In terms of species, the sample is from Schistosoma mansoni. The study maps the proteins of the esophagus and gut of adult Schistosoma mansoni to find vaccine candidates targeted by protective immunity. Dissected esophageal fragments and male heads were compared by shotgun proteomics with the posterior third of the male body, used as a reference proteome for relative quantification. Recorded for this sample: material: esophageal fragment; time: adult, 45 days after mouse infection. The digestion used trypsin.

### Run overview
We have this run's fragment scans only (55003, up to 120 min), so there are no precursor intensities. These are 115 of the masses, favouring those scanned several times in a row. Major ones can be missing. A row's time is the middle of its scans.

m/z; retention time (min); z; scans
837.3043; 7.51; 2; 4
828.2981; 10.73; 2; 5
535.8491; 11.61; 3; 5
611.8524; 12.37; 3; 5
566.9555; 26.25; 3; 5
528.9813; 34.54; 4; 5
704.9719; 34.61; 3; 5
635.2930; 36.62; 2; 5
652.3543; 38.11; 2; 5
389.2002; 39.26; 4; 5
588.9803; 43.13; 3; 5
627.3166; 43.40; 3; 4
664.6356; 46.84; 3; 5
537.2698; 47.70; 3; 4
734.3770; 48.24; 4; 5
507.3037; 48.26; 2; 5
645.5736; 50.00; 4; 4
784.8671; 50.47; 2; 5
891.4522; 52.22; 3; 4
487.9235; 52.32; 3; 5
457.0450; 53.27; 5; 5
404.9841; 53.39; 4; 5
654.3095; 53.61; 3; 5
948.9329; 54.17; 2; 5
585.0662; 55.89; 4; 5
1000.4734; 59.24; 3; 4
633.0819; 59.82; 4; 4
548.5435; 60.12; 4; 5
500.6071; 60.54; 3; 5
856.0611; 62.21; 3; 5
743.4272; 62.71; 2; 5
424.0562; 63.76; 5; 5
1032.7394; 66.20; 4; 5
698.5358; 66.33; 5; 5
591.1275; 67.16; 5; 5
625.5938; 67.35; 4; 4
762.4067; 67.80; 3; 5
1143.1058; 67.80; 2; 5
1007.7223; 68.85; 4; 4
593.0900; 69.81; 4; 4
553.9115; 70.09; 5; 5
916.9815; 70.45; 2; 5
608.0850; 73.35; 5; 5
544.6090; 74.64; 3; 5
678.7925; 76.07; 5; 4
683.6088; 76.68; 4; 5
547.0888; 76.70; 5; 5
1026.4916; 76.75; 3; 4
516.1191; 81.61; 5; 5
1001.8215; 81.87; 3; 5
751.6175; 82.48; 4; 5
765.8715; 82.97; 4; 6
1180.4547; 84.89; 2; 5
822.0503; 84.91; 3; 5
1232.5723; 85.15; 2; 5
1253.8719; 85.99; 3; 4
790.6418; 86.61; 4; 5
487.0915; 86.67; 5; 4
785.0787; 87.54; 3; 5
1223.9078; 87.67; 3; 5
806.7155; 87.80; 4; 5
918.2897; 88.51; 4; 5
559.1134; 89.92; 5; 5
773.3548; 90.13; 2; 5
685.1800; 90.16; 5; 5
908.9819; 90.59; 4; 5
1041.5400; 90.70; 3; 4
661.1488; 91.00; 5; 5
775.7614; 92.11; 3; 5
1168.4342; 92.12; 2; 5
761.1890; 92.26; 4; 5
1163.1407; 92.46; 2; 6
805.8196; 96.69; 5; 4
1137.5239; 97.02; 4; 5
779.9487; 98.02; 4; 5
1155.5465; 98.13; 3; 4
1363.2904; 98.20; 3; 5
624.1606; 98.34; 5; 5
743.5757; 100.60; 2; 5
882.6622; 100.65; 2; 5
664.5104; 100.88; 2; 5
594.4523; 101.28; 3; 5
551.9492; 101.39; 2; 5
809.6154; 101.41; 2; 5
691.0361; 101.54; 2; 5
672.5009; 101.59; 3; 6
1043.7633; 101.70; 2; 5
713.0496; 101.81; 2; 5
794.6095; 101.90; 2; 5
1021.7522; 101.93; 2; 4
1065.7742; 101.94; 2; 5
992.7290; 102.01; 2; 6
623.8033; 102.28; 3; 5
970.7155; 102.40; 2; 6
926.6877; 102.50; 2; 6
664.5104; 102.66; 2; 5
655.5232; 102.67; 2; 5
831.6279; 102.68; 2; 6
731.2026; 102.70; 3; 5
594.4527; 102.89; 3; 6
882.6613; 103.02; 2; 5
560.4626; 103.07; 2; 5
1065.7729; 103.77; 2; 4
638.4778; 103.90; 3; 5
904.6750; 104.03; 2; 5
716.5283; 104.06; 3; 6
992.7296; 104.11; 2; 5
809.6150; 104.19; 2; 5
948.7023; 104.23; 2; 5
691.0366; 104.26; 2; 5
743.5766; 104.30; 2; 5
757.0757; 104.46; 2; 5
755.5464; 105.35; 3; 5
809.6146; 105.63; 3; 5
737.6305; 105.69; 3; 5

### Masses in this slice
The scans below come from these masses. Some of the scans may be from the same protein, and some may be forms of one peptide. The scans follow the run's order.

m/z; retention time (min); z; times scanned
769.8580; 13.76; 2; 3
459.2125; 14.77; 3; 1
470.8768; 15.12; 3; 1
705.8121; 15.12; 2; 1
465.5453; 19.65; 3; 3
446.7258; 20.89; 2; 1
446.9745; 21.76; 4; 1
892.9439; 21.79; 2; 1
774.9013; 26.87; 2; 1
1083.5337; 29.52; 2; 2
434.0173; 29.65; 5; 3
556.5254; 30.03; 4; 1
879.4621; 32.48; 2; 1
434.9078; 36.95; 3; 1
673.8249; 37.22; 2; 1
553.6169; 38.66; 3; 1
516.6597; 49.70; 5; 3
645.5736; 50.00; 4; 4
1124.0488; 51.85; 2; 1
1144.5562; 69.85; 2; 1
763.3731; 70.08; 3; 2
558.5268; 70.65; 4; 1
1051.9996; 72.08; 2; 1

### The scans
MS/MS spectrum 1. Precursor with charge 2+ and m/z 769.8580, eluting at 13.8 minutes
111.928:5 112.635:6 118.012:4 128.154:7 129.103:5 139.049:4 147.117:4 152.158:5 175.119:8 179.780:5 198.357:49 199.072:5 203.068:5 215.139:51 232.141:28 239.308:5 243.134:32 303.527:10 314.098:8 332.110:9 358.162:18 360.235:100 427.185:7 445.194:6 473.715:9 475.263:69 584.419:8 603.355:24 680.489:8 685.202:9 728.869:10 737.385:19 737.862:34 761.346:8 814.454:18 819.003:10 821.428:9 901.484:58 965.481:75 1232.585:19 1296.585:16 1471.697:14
Hits: {"LEDSESGAM[Oxidation]KN[Deamidated]GRK": 0.99}
Source protein: Paramyosin (A0A3Q0KIP4)
Labelled peaks: 129.103 (y1-H2O); 203.068 (int(DS)); 215.139 (a2); 243.134 (b2); 314.098 (int(EDS-H2O)); 332.110 (int(EDS)); 358.162 (b3); 360.235 (y3); 427.185 (b4-H2O); 445.194 (b4); 475.263 (y4); 603.355 (y5); 737.862 (precursor-CH4SO++); 761.346 (precursor-NH3++); 814.454 (y8-CH4SO); 821.428 (y7); 901.484 (y9-CH4SO); 965.481 (y9); 1232.585 (y12-CH4SO); 1296.585 (y12)

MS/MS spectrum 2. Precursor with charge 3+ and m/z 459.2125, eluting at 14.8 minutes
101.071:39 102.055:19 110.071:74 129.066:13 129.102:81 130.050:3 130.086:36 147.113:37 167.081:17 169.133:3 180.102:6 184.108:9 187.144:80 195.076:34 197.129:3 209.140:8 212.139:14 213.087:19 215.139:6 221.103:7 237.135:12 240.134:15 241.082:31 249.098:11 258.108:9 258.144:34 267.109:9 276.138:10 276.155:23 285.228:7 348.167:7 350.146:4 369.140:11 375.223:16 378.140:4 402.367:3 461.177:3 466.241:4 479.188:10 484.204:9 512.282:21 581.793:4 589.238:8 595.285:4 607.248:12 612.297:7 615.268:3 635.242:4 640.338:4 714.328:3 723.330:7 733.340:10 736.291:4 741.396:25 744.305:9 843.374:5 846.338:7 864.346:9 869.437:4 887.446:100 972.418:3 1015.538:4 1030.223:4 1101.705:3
Hits: {"[Gln->pyro-Glu]-QEQEHTQHVEK": 0.99}
Source protein: Paramyosin (A0A3Q0KIP4)
Labelled peaks: 101.071 (immonium Q); 102.055 (immonium E); 110.071 (immonium H); 129.102 (y1-H2O); 130.086 (y1-NH3); 147.113 (y1); 213.087 (a2); 241.082 (b2); 258.144 (y2-H2O); 276.155 (y2); 369.140 (b3); 375.223 (y3); 466.241 (int(TQHV)); 512.282 (y4); 607.248 (a5); 615.268 (b10++); 635.242 (b5); 640.338 (y5); 736.291 (b6); 741.396 (y6); 846.338 (b7-H2O); 864.346 (b7)

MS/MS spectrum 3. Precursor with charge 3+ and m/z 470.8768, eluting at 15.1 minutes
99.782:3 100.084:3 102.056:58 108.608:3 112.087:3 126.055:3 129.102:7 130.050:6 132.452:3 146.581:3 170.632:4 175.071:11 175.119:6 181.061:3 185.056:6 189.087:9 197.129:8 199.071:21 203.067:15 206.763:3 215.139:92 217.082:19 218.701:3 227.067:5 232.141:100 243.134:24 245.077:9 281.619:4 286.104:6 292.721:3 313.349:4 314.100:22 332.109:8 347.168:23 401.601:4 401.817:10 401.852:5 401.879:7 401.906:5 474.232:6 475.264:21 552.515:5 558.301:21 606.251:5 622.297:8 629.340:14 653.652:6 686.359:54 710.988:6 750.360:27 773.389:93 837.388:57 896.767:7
Compared with scan 1, this peptide measures about 128.09 Da lighter. The peaks in common include that scan's b2. Shifted by that mass: scan 1's y3 to 232.141 (y2 here), y4 to 347.168 (y3 here), y5 to 475.264 (y4 here), y9 to 837.388 (y8 here).
Hits: {"LEDSESGAM[Oxidation]KN[Deamidated]GR": 0.99}
Source protein: Paramyosin (A0A3Q0KIP4)
Labelled peaks: 102.056 (immonium E); 112.087 (immonium R-NH3); 175.071 (int(DS-CO)); 175.119 (y1); 185.056 (int(DS-H2O)); 189.087 (int(SE-CO)); 199.071 (int(SE-H2O)); 203.067 (int(DS)); 215.139 (a2); 217.082 (int(SE)); 227.067 (int(ED-H2O)); 232.141 (y2); 243.134 (b2); 245.077 (int(ED)); 314.100 (int(EDS-H2O)); 332.109 (int(EDS)); 347.168 (y3); 475.264 (y4); 558.301 (y5-CH4SO); 622.297 (y5); 629.340 (y6-CH4SO); 686.359 (y7-CH4SO); 750.360 (y7); 773.389 (y8-CH4SO); 837.388 (y8)

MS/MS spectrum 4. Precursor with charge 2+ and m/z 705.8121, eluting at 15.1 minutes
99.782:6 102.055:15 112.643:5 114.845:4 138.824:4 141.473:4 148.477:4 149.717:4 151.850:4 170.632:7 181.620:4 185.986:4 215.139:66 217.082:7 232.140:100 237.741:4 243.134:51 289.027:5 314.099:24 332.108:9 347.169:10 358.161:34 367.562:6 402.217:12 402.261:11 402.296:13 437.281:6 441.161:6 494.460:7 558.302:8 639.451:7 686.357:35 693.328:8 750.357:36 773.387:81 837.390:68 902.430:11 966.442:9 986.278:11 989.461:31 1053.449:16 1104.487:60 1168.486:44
The same neutral mass as scan 3, in a different charge state and at about the same time. The peaks in common include scan 3's b2, y2, y3, y7 and y8.
Hits: {"LEDSESGAM[Oxidation]KN[Deamidated]GR": 0.99}
Source protein: Paramyosin (A0A3Q0KIP4)
Labelled peaks: 102.055 (immonium E); 215.139 (a2); 217.082 (int(SE)); 232.140 (y2); 243.134 (b2); 314.099 (int(EDS-H2O)); 332.108 (int(EDS)); 347.169 (y3); 358.161 (b3); 558.302 (y5-CH4SO); 686.357 (y7-CH4SO); 693.328 (y6); 750.357 (y7); 773.387 (y8-CH4SO); 837.390 (y8); 902.430 (y9-CH4SO); 966.442 (y9); 989.461 (y10-CH4SO); 1053.449 (y10); 1104.487 (y11-CH4SO); 1168.486 (y11)

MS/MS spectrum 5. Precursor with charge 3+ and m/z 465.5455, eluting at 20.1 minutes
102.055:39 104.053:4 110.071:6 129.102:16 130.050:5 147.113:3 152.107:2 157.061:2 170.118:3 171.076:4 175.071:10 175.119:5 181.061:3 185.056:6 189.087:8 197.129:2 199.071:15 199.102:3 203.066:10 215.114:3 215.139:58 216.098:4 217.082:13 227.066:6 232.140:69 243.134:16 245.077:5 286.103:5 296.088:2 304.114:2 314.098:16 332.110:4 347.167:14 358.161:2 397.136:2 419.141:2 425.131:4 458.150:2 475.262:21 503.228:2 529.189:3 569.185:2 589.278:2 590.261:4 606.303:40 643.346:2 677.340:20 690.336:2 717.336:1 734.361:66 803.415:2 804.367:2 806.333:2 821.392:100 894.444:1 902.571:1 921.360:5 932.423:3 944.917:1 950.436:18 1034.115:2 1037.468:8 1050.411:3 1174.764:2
Compared with scan 3, the neutral mass is about 15.99 Da lighter. The peaks in common include scan 3's b2, y1, y2, y3 and y4. Shifted by that mass: scan 3's y5 to 606.303, y7 to 734.361, y8 to 821.392.
Hits: {"LEDSESGAMKN[Deamidated]GR": 0.99}
Source protein: Paramyosin (A0A3Q0KIP4)
Labelled peaks: 102.055 (immonium E); 104.053 (immonium M); 175.071 (int(DS-CO)); 175.119 (y1); 185.056 (int(DS-H2O)); 189.087 (int(SE-CO)); 199.071 (int(SE-H2O)); 203.066 (int(DS)); 215.114 (y2-NH3); 215.139 (a2); 216.098 (int(SGA)); 217.082 (int(SE)); 227.066 (int(ED-H2O)); 232.140 (y2); 243.134 (b2); 245.077 (int(ED)); 286.103 (int(SES-H2O)); 304.114 (int(SES)); 314.098 (int(EDS-H2O)); 332.110 (int(EDS)); 347.167 (y3); 358.161 (b3); 419.141 (int(DSES)); 475.262 (y4); 589.278 (y5-NH3); 606.303 (y5); 677.340 (y6); 717.336 (y7-NH3); 734.361 (y7); 804.367 (y8-NH3); 821.392 (y8); 932.423 (y9-H2O); 950.436 (y9); 1037.468 (y10)

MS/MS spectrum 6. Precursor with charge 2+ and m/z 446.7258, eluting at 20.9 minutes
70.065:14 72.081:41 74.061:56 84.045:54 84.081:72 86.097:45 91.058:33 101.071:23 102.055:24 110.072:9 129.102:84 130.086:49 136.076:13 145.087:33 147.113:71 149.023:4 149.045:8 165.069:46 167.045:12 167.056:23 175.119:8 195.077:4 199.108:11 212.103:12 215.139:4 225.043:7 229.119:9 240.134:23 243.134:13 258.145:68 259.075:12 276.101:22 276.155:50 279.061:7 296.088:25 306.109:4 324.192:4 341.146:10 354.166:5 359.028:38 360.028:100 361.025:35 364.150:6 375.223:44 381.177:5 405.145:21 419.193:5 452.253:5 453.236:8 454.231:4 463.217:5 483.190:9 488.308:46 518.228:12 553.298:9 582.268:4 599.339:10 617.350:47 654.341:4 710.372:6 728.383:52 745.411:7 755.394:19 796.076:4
Hits: {"M[Oxidation]QELVEK": 0.99}
Source protein: Paramyosin (A0A3Q0KIP4)
Labelled peaks: 72.081 (immonium V); 84.045 (immonium E-H2O); 84.081 (immonium K-NH3); 86.097 (immonium L/I); 101.071 (immonium Q); 102.055 (immonium E); 129.102 (y1-H2O); 130.086 (y1-NH3); 147.113 (y1); 212.103 (b2-CH4SO); 258.145 (y2-H2O); 259.075 (b2-NH3); 276.101 (b2); 276.155 (y2); 341.146 (b3-CH4SO); 375.223 (y3); 405.145 (b3); 454.231 (b4-CH4SO); 488.308 (y4); 518.228 (b4); 553.298 (b5-CH4SO); 599.339 (y5-H2O); 617.350 (y5); 728.383 (y6-NH3); 745.411 (y6)

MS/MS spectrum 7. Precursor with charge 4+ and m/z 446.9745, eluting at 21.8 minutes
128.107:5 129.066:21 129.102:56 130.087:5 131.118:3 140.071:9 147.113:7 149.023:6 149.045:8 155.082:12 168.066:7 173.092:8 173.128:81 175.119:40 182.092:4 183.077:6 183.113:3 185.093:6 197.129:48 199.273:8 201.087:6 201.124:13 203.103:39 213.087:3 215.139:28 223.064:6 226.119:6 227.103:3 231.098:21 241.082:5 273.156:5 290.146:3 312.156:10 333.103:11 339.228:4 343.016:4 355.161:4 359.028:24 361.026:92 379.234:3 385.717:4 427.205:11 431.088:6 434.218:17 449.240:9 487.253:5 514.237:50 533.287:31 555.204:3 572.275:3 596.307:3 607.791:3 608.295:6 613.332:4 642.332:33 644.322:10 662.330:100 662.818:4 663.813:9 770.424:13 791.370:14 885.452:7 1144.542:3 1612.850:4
Hits: {"EISLQAEEDKKSHDR": 0.99}
Source protein: Paramyosin (A0A3Q0KIP4)
Labelled peaks: 175.119 (y1); 215.139 (a2); 290.146 (y2); 312.156 (b3-H2O); 385.717 (y6++); 427.205 (y3); 514.237 (y4); 572.275 (b10++); 607.791 (y10++); 642.332 (y5); 662.818 (y11-H2O++); 770.424 (y6); 885.452 (y7)

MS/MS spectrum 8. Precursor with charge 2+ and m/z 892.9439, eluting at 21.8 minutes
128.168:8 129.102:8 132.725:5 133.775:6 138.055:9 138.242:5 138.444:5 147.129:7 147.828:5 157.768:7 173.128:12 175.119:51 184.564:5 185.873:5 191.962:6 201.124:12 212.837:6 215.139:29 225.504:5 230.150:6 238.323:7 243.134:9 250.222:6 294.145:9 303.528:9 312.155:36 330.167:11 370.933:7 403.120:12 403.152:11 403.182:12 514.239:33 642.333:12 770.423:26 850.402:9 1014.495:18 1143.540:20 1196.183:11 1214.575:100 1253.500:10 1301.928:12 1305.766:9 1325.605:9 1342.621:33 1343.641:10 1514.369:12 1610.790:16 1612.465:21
Same neutral mass as scan 7, at another charge and at about the same time. Recurring here: that scan's y1, y4 and y6.
Hits: {"EISLQAEEDKKSHDR": 0.99}
Source protein: Paramyosin (A0A3Q0KIP4)
Labelled peaks: 173.128 (int(IS-CO)); 175.119 (y1); 201.124 (int(IS)); 215.139 (a2); 243.134 (b2); 312.155 (b3-H2O); 330.167 (b3); 514.239 (y4); 642.333 (b6); 770.423 (y6); 1014.495 (y8); 1143.540 (b10); 1214.575 (y10); 1325.605 (y11-NH3); 1342.621 (y11); 1610.790 (b14)

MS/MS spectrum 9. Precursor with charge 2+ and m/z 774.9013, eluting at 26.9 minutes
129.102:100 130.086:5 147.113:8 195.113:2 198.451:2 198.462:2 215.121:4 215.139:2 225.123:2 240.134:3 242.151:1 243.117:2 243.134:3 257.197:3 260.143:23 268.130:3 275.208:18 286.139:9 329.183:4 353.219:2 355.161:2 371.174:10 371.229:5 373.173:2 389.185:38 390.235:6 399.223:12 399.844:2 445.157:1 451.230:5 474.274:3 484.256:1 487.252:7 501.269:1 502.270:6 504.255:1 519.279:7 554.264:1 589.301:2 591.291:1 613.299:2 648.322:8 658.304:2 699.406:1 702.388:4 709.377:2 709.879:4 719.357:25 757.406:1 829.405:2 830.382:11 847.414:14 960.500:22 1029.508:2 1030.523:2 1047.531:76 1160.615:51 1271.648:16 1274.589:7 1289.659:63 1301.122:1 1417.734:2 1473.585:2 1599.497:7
Hits: {"MKEISLQAEEDKK": 0.99}
Source protein: Paramyosin (A0A3Q0KIP4)
Labelled peaks: 129.102 (y1-H2O); 130.086 (y1-NH3); 147.113 (y1); 215.139 (int(EI-CO)); 225.123 (int(EI-H2O)); 242.151 (int(LQ)); 243.117 (b2-NH3); 243.134 (int(EI)); 257.197 (y2-H2O); 260.143 (b2); 275.208 (y2); 329.183 (int(SLQ)); 353.219 (int(KEI-H2O)); 355.161 (int(EDK-H2O)); 371.174 (b3-H2O); 371.229 (int(KEI)); 373.173 (int(EDK)); 389.185 (b3); 390.235 (y3); 445.157 (int(AEED)); 474.274 (a4); 484.256 (b4-H2O); 501.269 (y4-H2O); 502.270 (b4); 519.279 (y4); 589.301 (b5); 648.322 (y5); 702.388 (b6); 709.377 (y12++); 719.357 (y6); 829.405 (y7-H2O); 830.382 (y7-NH3); 847.414 (y7); 960.500 (y8); 1030.523 (b9); 1047.531 (y9); 1160.615 (y10); 1271.648 (y11-H2O); 1274.589 (b11); 1289.659 (y11)

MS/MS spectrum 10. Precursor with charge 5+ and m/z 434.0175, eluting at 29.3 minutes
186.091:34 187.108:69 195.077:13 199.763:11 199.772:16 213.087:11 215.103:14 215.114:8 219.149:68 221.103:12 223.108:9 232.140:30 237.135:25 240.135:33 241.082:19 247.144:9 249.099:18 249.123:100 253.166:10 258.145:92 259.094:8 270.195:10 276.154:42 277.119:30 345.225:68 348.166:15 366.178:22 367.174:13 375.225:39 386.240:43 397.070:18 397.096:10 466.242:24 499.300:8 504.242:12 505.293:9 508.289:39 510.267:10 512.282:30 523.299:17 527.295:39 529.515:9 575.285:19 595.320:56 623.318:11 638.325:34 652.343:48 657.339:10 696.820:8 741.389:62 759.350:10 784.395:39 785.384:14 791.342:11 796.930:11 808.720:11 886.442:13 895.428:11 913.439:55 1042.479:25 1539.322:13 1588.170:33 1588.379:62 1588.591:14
Against scan 2, this peptide measures about 790.44 Da heavier. The peaks in common include scan 2's y2, y3, y4 and y6.
Hits: {"VFEEIRQEQEHTQHVEK": 0.90}
Source protein: Paramyosin (A0A3Q0KIP4)
Labelled peaks: 219.149 (a2); 247.144 (b2); 258.145 (y2-H2O); 276.154 (y2); 348.166 (int(HVE-H2O)); 366.178 (int(HVE)); 367.174 (int(HTQ)); 375.225 (y3); 466.242 (int(TQHV)); 504.242 (y8++); 512.282 (y4); 527.295 (int(EIRQ)); 623.318 (y5-NH3); 696.820 (y11++); 741.389 (y6)

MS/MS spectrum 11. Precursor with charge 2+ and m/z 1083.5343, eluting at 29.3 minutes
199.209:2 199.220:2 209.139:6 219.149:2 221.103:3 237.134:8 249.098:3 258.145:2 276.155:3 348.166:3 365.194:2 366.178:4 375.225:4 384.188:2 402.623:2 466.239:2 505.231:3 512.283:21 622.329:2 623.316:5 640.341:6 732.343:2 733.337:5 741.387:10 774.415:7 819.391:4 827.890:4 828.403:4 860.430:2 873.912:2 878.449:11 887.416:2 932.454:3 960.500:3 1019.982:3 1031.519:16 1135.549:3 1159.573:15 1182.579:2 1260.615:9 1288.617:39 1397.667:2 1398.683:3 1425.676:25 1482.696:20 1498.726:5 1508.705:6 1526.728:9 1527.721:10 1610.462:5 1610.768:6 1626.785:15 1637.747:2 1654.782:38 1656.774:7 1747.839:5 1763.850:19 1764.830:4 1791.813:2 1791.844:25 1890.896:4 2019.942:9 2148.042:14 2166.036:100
Same neutral mass as scan 10, at another charge and at about the same time. Recurring here: that scan's y2, y3, y4 and y6.
Hits: {"VFEEIRQEQEHTQHVEK": 0.99}
Source protein: Paramyosin (A0A3Q0KIP4)
Labelled peaks: 209.139 (int(HV-CO)); 219.149 (a2); 237.134 (int(HV)); 258.145 (y2-H2O); 276.155 (y2); 348.166 (int(HVE-H2O)); 365.194 (int(QHV)); 366.178 (int(HVE)); 375.225 (y3); 466.239 (int(TQHV)); 505.231 (b4); 512.283 (y4); 622.329 (y5-H2O); 623.316 (y5-NH3); 640.341 (y5); 741.387 (y6); 774.415 (b6); 827.890 (b13++); 860.430 (y7-H2O); 878.449 (y7); 887.416 (b14-H2O++); 1031.519 (b8); 1135.549 (y9); 1159.573 (b9); 1260.615 (a10); 1288.617 (b10); 1425.676 (b11); 1498.726 (a12); 1508.705 (b12-H2O); 1526.728 (b12); 1527.721 (b12 iso1); 1626.785 (a13); 1637.747 (b13-NH3); 1654.782 (b13); 1763.850 (a14); 1791.844 (b14); 1890.896 (b15); 2019.942 (b16)

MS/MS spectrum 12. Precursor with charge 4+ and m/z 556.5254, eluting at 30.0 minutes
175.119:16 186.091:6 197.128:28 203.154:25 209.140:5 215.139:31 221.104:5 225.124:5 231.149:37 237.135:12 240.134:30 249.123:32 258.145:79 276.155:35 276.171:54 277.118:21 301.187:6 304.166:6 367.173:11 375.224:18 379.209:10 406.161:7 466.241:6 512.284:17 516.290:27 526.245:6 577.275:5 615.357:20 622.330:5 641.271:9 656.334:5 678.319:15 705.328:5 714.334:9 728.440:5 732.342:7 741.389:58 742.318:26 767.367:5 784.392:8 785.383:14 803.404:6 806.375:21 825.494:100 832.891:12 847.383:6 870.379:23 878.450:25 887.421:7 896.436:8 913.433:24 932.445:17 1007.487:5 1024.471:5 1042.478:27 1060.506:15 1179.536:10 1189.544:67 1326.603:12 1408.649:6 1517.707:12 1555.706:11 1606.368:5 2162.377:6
Hits: {"[Carbamidomethyl]-VFEEIRQEQEHTQHVEK": 0.35}
Source protein: Paramyosin (A0A3Q0KIP4), if the peptide is right
Labelled peaks: 258.145 (y2-H2O); 276.155 (y2); 276.171 (a2); 304.166 (b2); 367.173 (int(HTQ)); 375.224 (y3); 406.161 (int(FEE)); 466.241 (int(TQHV)); 512.284 (y4); 622.330 (y5-H2O); 741.389 (y6); 878.450 (y7); 887.421 (y14-NH3++); 1007.487 (y8)

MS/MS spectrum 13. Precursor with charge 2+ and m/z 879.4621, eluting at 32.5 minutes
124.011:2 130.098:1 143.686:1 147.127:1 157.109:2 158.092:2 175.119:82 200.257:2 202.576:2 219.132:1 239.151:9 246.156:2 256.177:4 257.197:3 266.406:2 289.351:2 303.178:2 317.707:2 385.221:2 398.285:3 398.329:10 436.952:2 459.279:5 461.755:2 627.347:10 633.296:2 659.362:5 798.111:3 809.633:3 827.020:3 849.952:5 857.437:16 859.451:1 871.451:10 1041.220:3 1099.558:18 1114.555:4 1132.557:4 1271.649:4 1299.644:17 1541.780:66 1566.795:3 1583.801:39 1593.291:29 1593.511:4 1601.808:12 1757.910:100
Hits: {"VRELETELEAEQRR": 0.99}
Source protein: Paramyosin (A0A3Q0KIP4)
Labelled peaks: 157.109 (y1-H2O); 158.092 (y1-NH3); 175.119 (y1); 239.151 (b2-NH3); 256.177 (b2); 385.221 (b3); 459.279 (y3); 627.347 (b5); 659.362 (y5); 857.437 (b7); 1099.558 (b9); 1114.555 (y9-NH3); 1271.649 (a11); 1299.644 (b11); 1583.801 (b13); 1757.910 (precursor)

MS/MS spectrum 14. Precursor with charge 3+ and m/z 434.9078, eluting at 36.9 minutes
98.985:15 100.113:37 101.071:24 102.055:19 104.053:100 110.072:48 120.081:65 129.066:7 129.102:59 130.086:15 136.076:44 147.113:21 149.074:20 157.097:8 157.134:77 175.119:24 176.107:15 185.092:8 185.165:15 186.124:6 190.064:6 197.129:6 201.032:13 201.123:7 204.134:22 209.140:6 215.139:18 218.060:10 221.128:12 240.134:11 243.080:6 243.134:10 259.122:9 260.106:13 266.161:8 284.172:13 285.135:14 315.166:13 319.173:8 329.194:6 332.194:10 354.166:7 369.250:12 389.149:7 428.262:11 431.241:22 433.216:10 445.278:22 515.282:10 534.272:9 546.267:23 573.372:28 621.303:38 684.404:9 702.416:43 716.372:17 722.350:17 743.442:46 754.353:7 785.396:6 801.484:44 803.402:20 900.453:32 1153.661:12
Hits: {"MQELVEKLQGK": 0.99}
Source protein: Paramyosin (A0A3Q0KIP4)
Labelled peaks: 101.071 (immonium Q); 102.055 (immonium E); 104.053 (immonium M); 129.102 (y1-H2O); 130.086 (y1-NH3); 147.113 (y1); 186.124 (y2-H2O); 204.134 (y2); 243.080 (b2-NH3); 260.106 (b2); 315.166 (y3-NH3); 332.194 (y3); 389.149 (b3); 445.278 (y4); 573.372 (y5); 684.404 (y6-H2O); 702.416 (y6); 801.484 (y7); 1153.661 (y10-H2O)

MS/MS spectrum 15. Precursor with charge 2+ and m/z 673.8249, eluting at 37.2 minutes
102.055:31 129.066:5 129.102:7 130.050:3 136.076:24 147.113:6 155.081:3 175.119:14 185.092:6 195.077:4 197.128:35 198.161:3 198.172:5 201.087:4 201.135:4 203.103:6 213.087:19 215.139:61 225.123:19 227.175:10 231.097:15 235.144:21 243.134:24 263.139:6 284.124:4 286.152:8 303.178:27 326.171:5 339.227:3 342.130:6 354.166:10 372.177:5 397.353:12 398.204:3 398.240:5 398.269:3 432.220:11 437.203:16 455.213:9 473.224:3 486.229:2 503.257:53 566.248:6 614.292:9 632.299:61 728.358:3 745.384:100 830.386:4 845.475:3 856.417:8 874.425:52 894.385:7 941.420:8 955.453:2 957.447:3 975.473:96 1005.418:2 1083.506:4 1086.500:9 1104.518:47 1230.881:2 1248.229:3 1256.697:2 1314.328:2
Hits: {"ELETELEAEQR": 0.99}
Source protein: Paramyosin (A0A3Q0KIP4)
Labelled peaks: 102.055 (a1); 175.119 (y1); 201.087 (int(EA)); 203.103 (int(ET-CO)); 213.087 (int(ET-H2O)); 215.139 (a2); 225.123 (b2-H2O); 231.097 (int(ET)); 243.134 (b2); 286.152 (y2-NH3); 303.178 (y2); 354.166 (b3-H2O); 372.177 (b3); 432.220 (y3); 455.213 (b4-H2O); 473.224 (b4); 486.229 (y4-NH3); 503.257 (y4); 614.292 (y5-H2O); 632.299 (y5); 728.358 (y6-NH3); 745.384 (y6); 856.417 (y7-H2O); 874.425 (y7); 975.473 (y8); 1086.500 (y9-H2O); 1104.518 (y9)

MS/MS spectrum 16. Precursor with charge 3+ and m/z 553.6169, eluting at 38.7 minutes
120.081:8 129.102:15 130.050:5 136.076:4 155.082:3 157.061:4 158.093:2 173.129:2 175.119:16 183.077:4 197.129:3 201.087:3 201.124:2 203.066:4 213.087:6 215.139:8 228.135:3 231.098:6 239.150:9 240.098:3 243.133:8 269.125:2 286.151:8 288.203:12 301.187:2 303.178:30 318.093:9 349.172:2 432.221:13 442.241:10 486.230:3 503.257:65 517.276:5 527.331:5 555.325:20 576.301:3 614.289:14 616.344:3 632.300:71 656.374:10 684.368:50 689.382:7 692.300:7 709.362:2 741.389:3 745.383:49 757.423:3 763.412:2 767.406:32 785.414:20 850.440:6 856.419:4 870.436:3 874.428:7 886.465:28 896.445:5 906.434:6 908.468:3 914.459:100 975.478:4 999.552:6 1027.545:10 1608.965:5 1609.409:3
Against scan 15, the neutral mass is about 312.19 Da heavier. The peaks in common include scan 15's y1, y2, y3, y4, y5, y6, y7 and y8. Shifted by that mass: that scan's b2 to 555.325 (b4 here), b3 to 684.368 (b5 here), b4 to 785.414 (b6 here).
Hits: {"[Carbamidomethyl]-VRELETELEAEQR": 0.70}
Source protein: Paramyosin (A0A3Q0KIP4), if the peptide is right
Labelled peaks: 129.102 (a1); 158.093 (y1-NH3); 175.119 (y1); 183.077 (int(EA-H2O)); 201.087 (int(EA)); 213.087 (int(ET-H2O)); 215.139 (int(EL-CO)); 231.098 (int(ET)); 243.133 (int(EL)); 286.151 (y2-NH3); 303.178 (y2); 432.221 (y3); 442.241 (b3); 486.230 (y4-NH3); 503.257 (y4); 527.331 (a4); 555.325 (b4); 614.289 (y5-H2O); 632.300 (y5); 656.374 (a5); 684.368 (b5); 745.383 (y6); 757.423 (a6); 767.406 (b6-H2O); 785.414 (b6); 856.419 (y7-H2O); 874.428 (y7); 886.465 (a7); 896.445 (b7-H2O); 914.459 (b7); 975.478 (y8); 999.552 (a8); 1027.545 (b8)

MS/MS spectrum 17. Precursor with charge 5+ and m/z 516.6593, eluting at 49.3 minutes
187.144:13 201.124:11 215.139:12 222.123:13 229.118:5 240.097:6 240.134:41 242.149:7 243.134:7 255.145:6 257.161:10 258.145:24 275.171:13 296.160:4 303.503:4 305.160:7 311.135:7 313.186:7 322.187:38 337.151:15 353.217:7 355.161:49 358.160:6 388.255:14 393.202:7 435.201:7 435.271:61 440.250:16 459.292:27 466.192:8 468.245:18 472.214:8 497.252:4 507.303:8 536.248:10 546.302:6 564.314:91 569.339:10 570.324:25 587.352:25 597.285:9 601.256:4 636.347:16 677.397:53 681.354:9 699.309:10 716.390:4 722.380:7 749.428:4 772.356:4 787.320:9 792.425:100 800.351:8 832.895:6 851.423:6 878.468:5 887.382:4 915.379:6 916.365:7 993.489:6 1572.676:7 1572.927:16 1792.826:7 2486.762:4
Hits: {"KIQHEIEDAEERADQAEQALQK": 0.99}
Source protein: Paramyosin (A0A3Q0KIP4)
Labelled peaks: 257.161 (y2-H2O); 258.145 (y2-NH3); 275.171 (y2); 313.186 (int(QAL)); 353.217 (b3-NH3); 358.160 (int(IED)); 388.255 (y3); 459.292 (y4); 472.214 (int(ERAD)); 497.252 (b8++); 507.303 (b4); 570.324 (y5-NH3); 587.352 (y5); 597.285 (b10++); 636.347 (b5); 716.390 (y6); 749.428 (b6); 832.895 (b14++); 878.468 (b7); 993.489 (b8); 1792.826 (b15)

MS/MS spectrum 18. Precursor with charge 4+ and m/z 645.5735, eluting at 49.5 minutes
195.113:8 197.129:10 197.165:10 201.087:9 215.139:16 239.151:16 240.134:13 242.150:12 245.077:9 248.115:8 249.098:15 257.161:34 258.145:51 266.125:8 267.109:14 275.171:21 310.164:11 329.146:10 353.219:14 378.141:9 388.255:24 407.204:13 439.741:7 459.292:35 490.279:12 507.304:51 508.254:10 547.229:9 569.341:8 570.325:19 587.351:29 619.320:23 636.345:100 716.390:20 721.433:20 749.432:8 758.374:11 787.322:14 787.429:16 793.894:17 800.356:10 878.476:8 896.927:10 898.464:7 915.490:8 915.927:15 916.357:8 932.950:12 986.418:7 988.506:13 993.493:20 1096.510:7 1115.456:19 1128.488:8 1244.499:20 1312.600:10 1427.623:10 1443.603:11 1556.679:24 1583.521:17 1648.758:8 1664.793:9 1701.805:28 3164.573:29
The same neutral mass as scan 17, at another charge and at about the same time. The peaks in common include that scan's b6, b7, b8, y2, y3, y4, y5 and y6.
Hits: {"KIQHEIEDAEERADQAEQALQK": 0.98}
Source protein: Paramyosin (A0A3Q0KIP4)
Labelled peaks: 201.087 (int(AE)); 242.150 (int(IQ)); 245.077 (int(ED)); 249.098 (int(HE-H2O)); 257.161 (y2-H2O); 258.145 (y2-NH3); 266.125 (int(QH)); 267.109 (int(HE)); 275.171 (y2); 310.164 (b5-NH3++); 329.146 (int(QAE)); 353.219 (b3-NH3); 388.255 (y3); 439.741 (b7++); 459.292 (y4); 490.279 (b4-NH3); 507.304 (b4); 508.254 (int(IQHE)); 570.325 (y5-NH3); 587.351 (y5); 619.320 (b5-NH3); 636.345 (b5); 716.390 (y6); 721.433 (a6); 749.432 (b6); 758.374 (y13++); 787.429 (y7); 793.894 (y14++); 878.476 (b7); 896.927 (b15++); 898.464 (y8-NH3); 915.490 (y8); 915.927 (y16++); 993.493 (b8); 1096.510 (b19++); 1664.793 (b14); 1701.805 (y15)

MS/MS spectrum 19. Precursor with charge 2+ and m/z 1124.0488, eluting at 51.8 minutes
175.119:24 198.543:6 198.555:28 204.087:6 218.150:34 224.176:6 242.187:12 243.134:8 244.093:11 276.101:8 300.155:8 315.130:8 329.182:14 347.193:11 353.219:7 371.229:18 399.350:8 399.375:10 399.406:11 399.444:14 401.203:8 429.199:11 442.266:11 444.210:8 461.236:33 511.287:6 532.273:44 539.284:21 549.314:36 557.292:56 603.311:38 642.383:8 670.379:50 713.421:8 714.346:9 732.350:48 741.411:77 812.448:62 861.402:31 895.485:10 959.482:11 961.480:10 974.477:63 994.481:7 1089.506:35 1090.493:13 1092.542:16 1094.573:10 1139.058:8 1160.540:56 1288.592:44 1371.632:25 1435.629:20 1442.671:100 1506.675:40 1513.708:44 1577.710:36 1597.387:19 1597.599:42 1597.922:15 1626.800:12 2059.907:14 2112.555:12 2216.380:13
Hits: {"KLEADLAAM[Oxidation]QADLEEAANEAK": 0.99}
Source protein: Paramyosin (A0A3Q0KIP4)
Labelled peaks: 218.150 (y2); 224.176 (b2-H2O); 242.187 (b2); 243.134 (int(LE)); 244.093 (int(NE)); 276.101 (int(M[Oxidation]Q)); 300.155 (int(ADL)); 315.130 (int(QAD)); 329.182 (y3-H2O); 347.193 (y3); 353.219 (b3-H2O); 371.229 (b3); 429.199 (int(LEAD)); 442.266 (b4); 444.210 (y4-NH3); 461.236 (y4); 532.273 (y5); 539.284 (b5-H2O); 557.292 (b5); 603.311 (y6); 642.383 (a6); 670.379 (b6); 713.421 (a7); 714.346 (y7-H2O); 732.350 (y7); 741.411 (b7); 812.448 (b8); 861.402 (y8); 895.485 (b9-CH4SO); 959.482 (b9); 974.477 (y9); 1089.506 (y10); 1160.540 (y11); 1288.592 (y12); 1371.632 (y13-CH4SO); 1435.629 (y13); 1442.671 (y14-CH4SO); 1506.675 (y14); 1513.708 (y15-CH4SO); 1577.710 (y15); 1626.800 (y16-CH4SO)

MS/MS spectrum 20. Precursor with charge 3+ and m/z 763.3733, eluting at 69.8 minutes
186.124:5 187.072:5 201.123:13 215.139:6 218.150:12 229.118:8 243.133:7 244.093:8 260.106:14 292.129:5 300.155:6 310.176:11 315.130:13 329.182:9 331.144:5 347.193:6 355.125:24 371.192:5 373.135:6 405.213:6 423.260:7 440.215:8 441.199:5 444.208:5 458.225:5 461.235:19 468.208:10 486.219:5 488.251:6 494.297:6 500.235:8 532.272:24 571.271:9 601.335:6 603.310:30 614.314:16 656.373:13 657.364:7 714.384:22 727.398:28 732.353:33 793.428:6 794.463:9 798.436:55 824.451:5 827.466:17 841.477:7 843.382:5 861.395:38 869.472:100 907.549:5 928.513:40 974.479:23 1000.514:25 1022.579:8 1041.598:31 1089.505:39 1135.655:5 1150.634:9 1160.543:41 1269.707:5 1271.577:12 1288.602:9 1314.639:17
Compared with scan 19, this peptide measures about 41.02 Da heavier. The peaks in common include scan 19's y5, y6, y7, y8, y9, y10, y11 and y12. Shifted by that mass: scan 19's b9 to 1000.514.
Hits: {"[Carbamidomethyl]-KLEADLAAMQADLEEAANEAK": 0.85}
Source protein: Paramyosin (A0A3Q0KIP4)
Labelled peaks: 186.124 (b1); 187.072 (int(AD)); 201.123 (y2-NH3); 215.139 (int(LE-CO)); 218.150 (y2); 229.118 (int(DL)); 243.133 (int(LE)); 244.093 (int(NE)); 260.106 (int(MQ)); 300.155 (int(ADL)); 315.130 (int(QAD)); 329.182 (y3-H2O); 331.144 (int(AMQ)); 347.193 (y3); 371.192 (int(ADLA)); 444.208 (y4-NH3); 461.235 (y4); 532.272 (y5); 603.310 (y6); 614.314 (b5); 727.398 (b6); 732.353 (y7); 798.436 (b7); 841.477 (a8); 843.382 (y8-H2O); 861.395 (y8); 869.472 (b8); 974.479 (y9); 1000.514 (b9); 1089.505 (y10); 1160.543 (y11); 1271.577 (y12-NH3); 1288.602 (y12); 1314.639 (b12)

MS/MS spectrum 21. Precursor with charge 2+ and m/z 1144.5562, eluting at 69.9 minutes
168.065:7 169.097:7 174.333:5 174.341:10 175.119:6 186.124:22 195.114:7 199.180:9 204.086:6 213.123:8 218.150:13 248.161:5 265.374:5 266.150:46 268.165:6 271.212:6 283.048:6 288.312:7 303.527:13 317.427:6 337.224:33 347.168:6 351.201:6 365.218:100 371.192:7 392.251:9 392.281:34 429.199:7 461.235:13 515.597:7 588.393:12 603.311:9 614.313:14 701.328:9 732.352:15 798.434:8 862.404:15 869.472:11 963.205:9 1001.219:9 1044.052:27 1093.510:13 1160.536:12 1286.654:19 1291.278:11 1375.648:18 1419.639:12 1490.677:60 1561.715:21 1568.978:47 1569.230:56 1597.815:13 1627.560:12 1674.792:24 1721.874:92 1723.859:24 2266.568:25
The same neutral mass as scan 20, in a different charge state and at about the same time. Recurring here: scan 20's b5, b7, b8, y2, y4, y6, y7 and y11.
Hits: {"[Carbamidomethyl]-KLEADLAAMQADLEEAANEAK": 0.75, "K[Carbamidomethyl]LEADLAAMQADLEEAANEAK": 0.15}
The fragments leave the site open.
Source protein: Paramyosin (A0A3Q0KIP4)
Labelled peaks, assuming the first: 186.124 (b1); 218.150 (y2); 271.212 (a2); 371.192 (int(ADLA)); 429.199 (int(LEAD)); 461.235 (y4); 603.311 (y6); 614.313 (b5); 732.352 (y7); 798.434 (b7); 869.472 (b8); 1160.536 (y11); 1419.639 (y13); 1490.677 (y14); 1561.715 (y15); 1674.792 (y16)

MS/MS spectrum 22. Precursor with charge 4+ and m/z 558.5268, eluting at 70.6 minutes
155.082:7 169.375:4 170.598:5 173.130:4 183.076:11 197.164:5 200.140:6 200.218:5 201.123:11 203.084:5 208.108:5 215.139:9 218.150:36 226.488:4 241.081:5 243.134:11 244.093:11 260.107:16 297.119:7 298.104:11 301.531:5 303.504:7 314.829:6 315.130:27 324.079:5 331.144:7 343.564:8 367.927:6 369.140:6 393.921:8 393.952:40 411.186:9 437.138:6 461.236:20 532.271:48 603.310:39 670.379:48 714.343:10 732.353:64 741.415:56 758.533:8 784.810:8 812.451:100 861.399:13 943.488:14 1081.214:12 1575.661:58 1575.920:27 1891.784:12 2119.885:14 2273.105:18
Compared with scan 20, this peptide measures about 57.02 Da lighter. Shared peaks include scan 20's y2, y4, y5, y6, y7 and y8. Moved by the same mass: scan 20's b6 to 670.379, b7 to 741.415, b8 to 812.451, b9 to 943.488.
Hits: {"KLEADLAAMQADLEEAANEAK": 0.99}
Source protein: Paramyosin (A0A3Q0KIP4)
Labelled peaks: 200.140 (y2-H2O); 201.123 (y2-NH3); 203.084 (int(AM)); 215.139 (int(LE-CO)); 218.150 (y2); 243.134 (int(LE)); 244.093 (int(NE)); 260.107 (int(MQ)); 315.130 (int(QAD)); 331.144 (int(AMQ)); 461.236 (y4); 532.271 (y5); 603.310 (y6); 670.379 (b6); 714.343 (y7-H2O); 732.353 (y7); 741.415 (b7); 812.451 (b8); 861.399 (y8); 943.488 (b9)

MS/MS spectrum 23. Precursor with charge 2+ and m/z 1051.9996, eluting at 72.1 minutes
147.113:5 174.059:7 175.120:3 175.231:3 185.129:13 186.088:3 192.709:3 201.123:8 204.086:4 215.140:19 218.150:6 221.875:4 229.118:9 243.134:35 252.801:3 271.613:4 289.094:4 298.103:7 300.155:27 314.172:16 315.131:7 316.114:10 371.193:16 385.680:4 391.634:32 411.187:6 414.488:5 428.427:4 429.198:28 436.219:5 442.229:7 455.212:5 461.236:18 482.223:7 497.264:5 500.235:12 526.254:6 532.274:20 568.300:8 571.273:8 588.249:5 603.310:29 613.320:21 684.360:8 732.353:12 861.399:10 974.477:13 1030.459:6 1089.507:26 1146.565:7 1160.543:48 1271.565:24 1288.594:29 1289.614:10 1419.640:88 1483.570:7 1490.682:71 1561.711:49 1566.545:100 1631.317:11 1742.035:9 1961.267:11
Against scan 22, this peptide measures about 128.09 Da lighter. Recurring here: scan 22's y2, y4, y5, y6, y7 and y8. Moved by the same mass: scan 22's b7 to 613.320 (b6 here), b8 to 684.360 (b7 here).
Hits: {"LEADLAAMQADLEEAANEAK": 0.99}
Source protein: Paramyosin (A0A3Q0KIP4)
Labelled peaks: 147.113 (y1); 185.129 (int(LA)); 186.088 (int(AN)); 201.123 (y2-NH3); 215.140 (a2); 218.150 (y2); 229.118 (int(DL)); 243.134 (b2); 298.103 (int(EAD-H2O)); 300.155 (int(ADL)); 314.172 (b3); 315.131 (int(QAD)); 316.114 (int(EAD)); 371.193 (int(ADLA)); 411.187 (b4-H2O); 429.198 (b4); 461.236 (y4); 532.274 (y5); 603.310 (y6); 613.320 (b6); 684.360 (b7); 732.353 (y7); 861.399 (y8); 974.477 (y9); 1089.507 (y10); 1160.543 (y11); 1271.565 (y12-NH3); 1288.594 (y12); 1419.640 (y13); 1490.682 (y14); 1561.711 (y15)

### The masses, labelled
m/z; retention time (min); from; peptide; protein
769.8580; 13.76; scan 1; LEDSESGAM[Oxidation]KN[Deamidated]GRK; Paramyosin (A0A3Q0KIP4)
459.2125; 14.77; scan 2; [Gln->pyro-Glu]-QEQEHTQHVEK; Paramyosin (A0A3Q0KIP4)
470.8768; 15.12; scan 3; LEDSESGAM[Oxidation]KN[Deamidated]GR; Paramyosin (A0A3Q0KIP4)
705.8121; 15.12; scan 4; LEDSESGAM[Oxidation]KN[Deamidated]GR; Paramyosin (A0A3Q0KIP4)
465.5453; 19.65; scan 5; LEDSESGAMKN[Deamidated]GR; Paramyosin (A0A3Q0KIP4)
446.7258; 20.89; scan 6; M[Oxidation]QELVEK; Paramyosin (A0A3Q0KIP4)
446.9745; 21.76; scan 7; EISLQAEEDKKSHDR; Paramyosin (A0A3Q0KIP4)
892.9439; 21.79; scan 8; EISLQAEEDKKSHDR; Paramyosin (A0A3Q0KIP4)
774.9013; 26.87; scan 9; MKEISLQAEEDKK; Paramyosin (A0A3Q0KIP4)
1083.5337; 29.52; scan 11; VFEEIRQEQEHTQHVEK; Paramyosin (A0A3Q0KIP4)
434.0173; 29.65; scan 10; VFEEIRQEQEHTQHVEK; Paramyosin (A0A3Q0KIP4)
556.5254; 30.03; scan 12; [Carbamidomethyl]-VFEEIRQEQEHTQHVEK (only a guess); Paramyosin (A0A3Q0KIP4), if the peptide is right
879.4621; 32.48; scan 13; VRELETELEAEQRR; Paramyosin (A0A3Q0KIP4)
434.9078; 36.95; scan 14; MQELVEKLQGK; Paramyosin (A0A3Q0KIP4)
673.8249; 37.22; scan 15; ELETELEAEQR; Paramyosin (A0A3Q0KIP4)
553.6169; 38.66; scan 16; [Carbamidomethyl]-VRELETELEAEQR (uncertain); Paramyosin (A0A3Q0KIP4), if the peptide is right
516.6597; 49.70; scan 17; KIQHEIEDAEERADQAEQALQK; Paramyosin (A0A3Q0KIP4)
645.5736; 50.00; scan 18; KIQHEIEDAEERADQAEQALQK; Paramyosin (A0A3Q0KIP4)
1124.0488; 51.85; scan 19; KLEADLAAM[Oxidation]QADLEEAANEAK; Paramyosin (A0A3Q0KIP4)
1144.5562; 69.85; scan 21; [Carbamidomethyl]-KLEADLAAMQADLEEAANEAK (site uncertain); Paramyosin (A0A3Q0KIP4)
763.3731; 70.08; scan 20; [Carbamidomethyl]-KLEADLAAMQADLEEAANEAK; Paramyosin (A0A3Q0KIP4)
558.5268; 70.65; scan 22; KLEADLAAMQADLEEAANEAK; Paramyosin (A0A3Q0KIP4)
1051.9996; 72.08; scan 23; LEADLAAMQADLEEAANEAK; Paramyosin (A0A3Q0KIP4)

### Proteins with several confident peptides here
- Scans 1, 2, 3, 4, 5, 6, 7, 8, 9, 10, 11, 13, 14, 15, 17, 18, 19, 20, 21, 22 and 23: 13 peptides of Paramyosin (A0A3Q0KIP4). These scans cover residues 1715-1735, 1751-1767, 1783-1796, 1805-1818, 1833-1860 and 1884-1905 of its 1946 residues. Scans 12 and 16 may belong here too.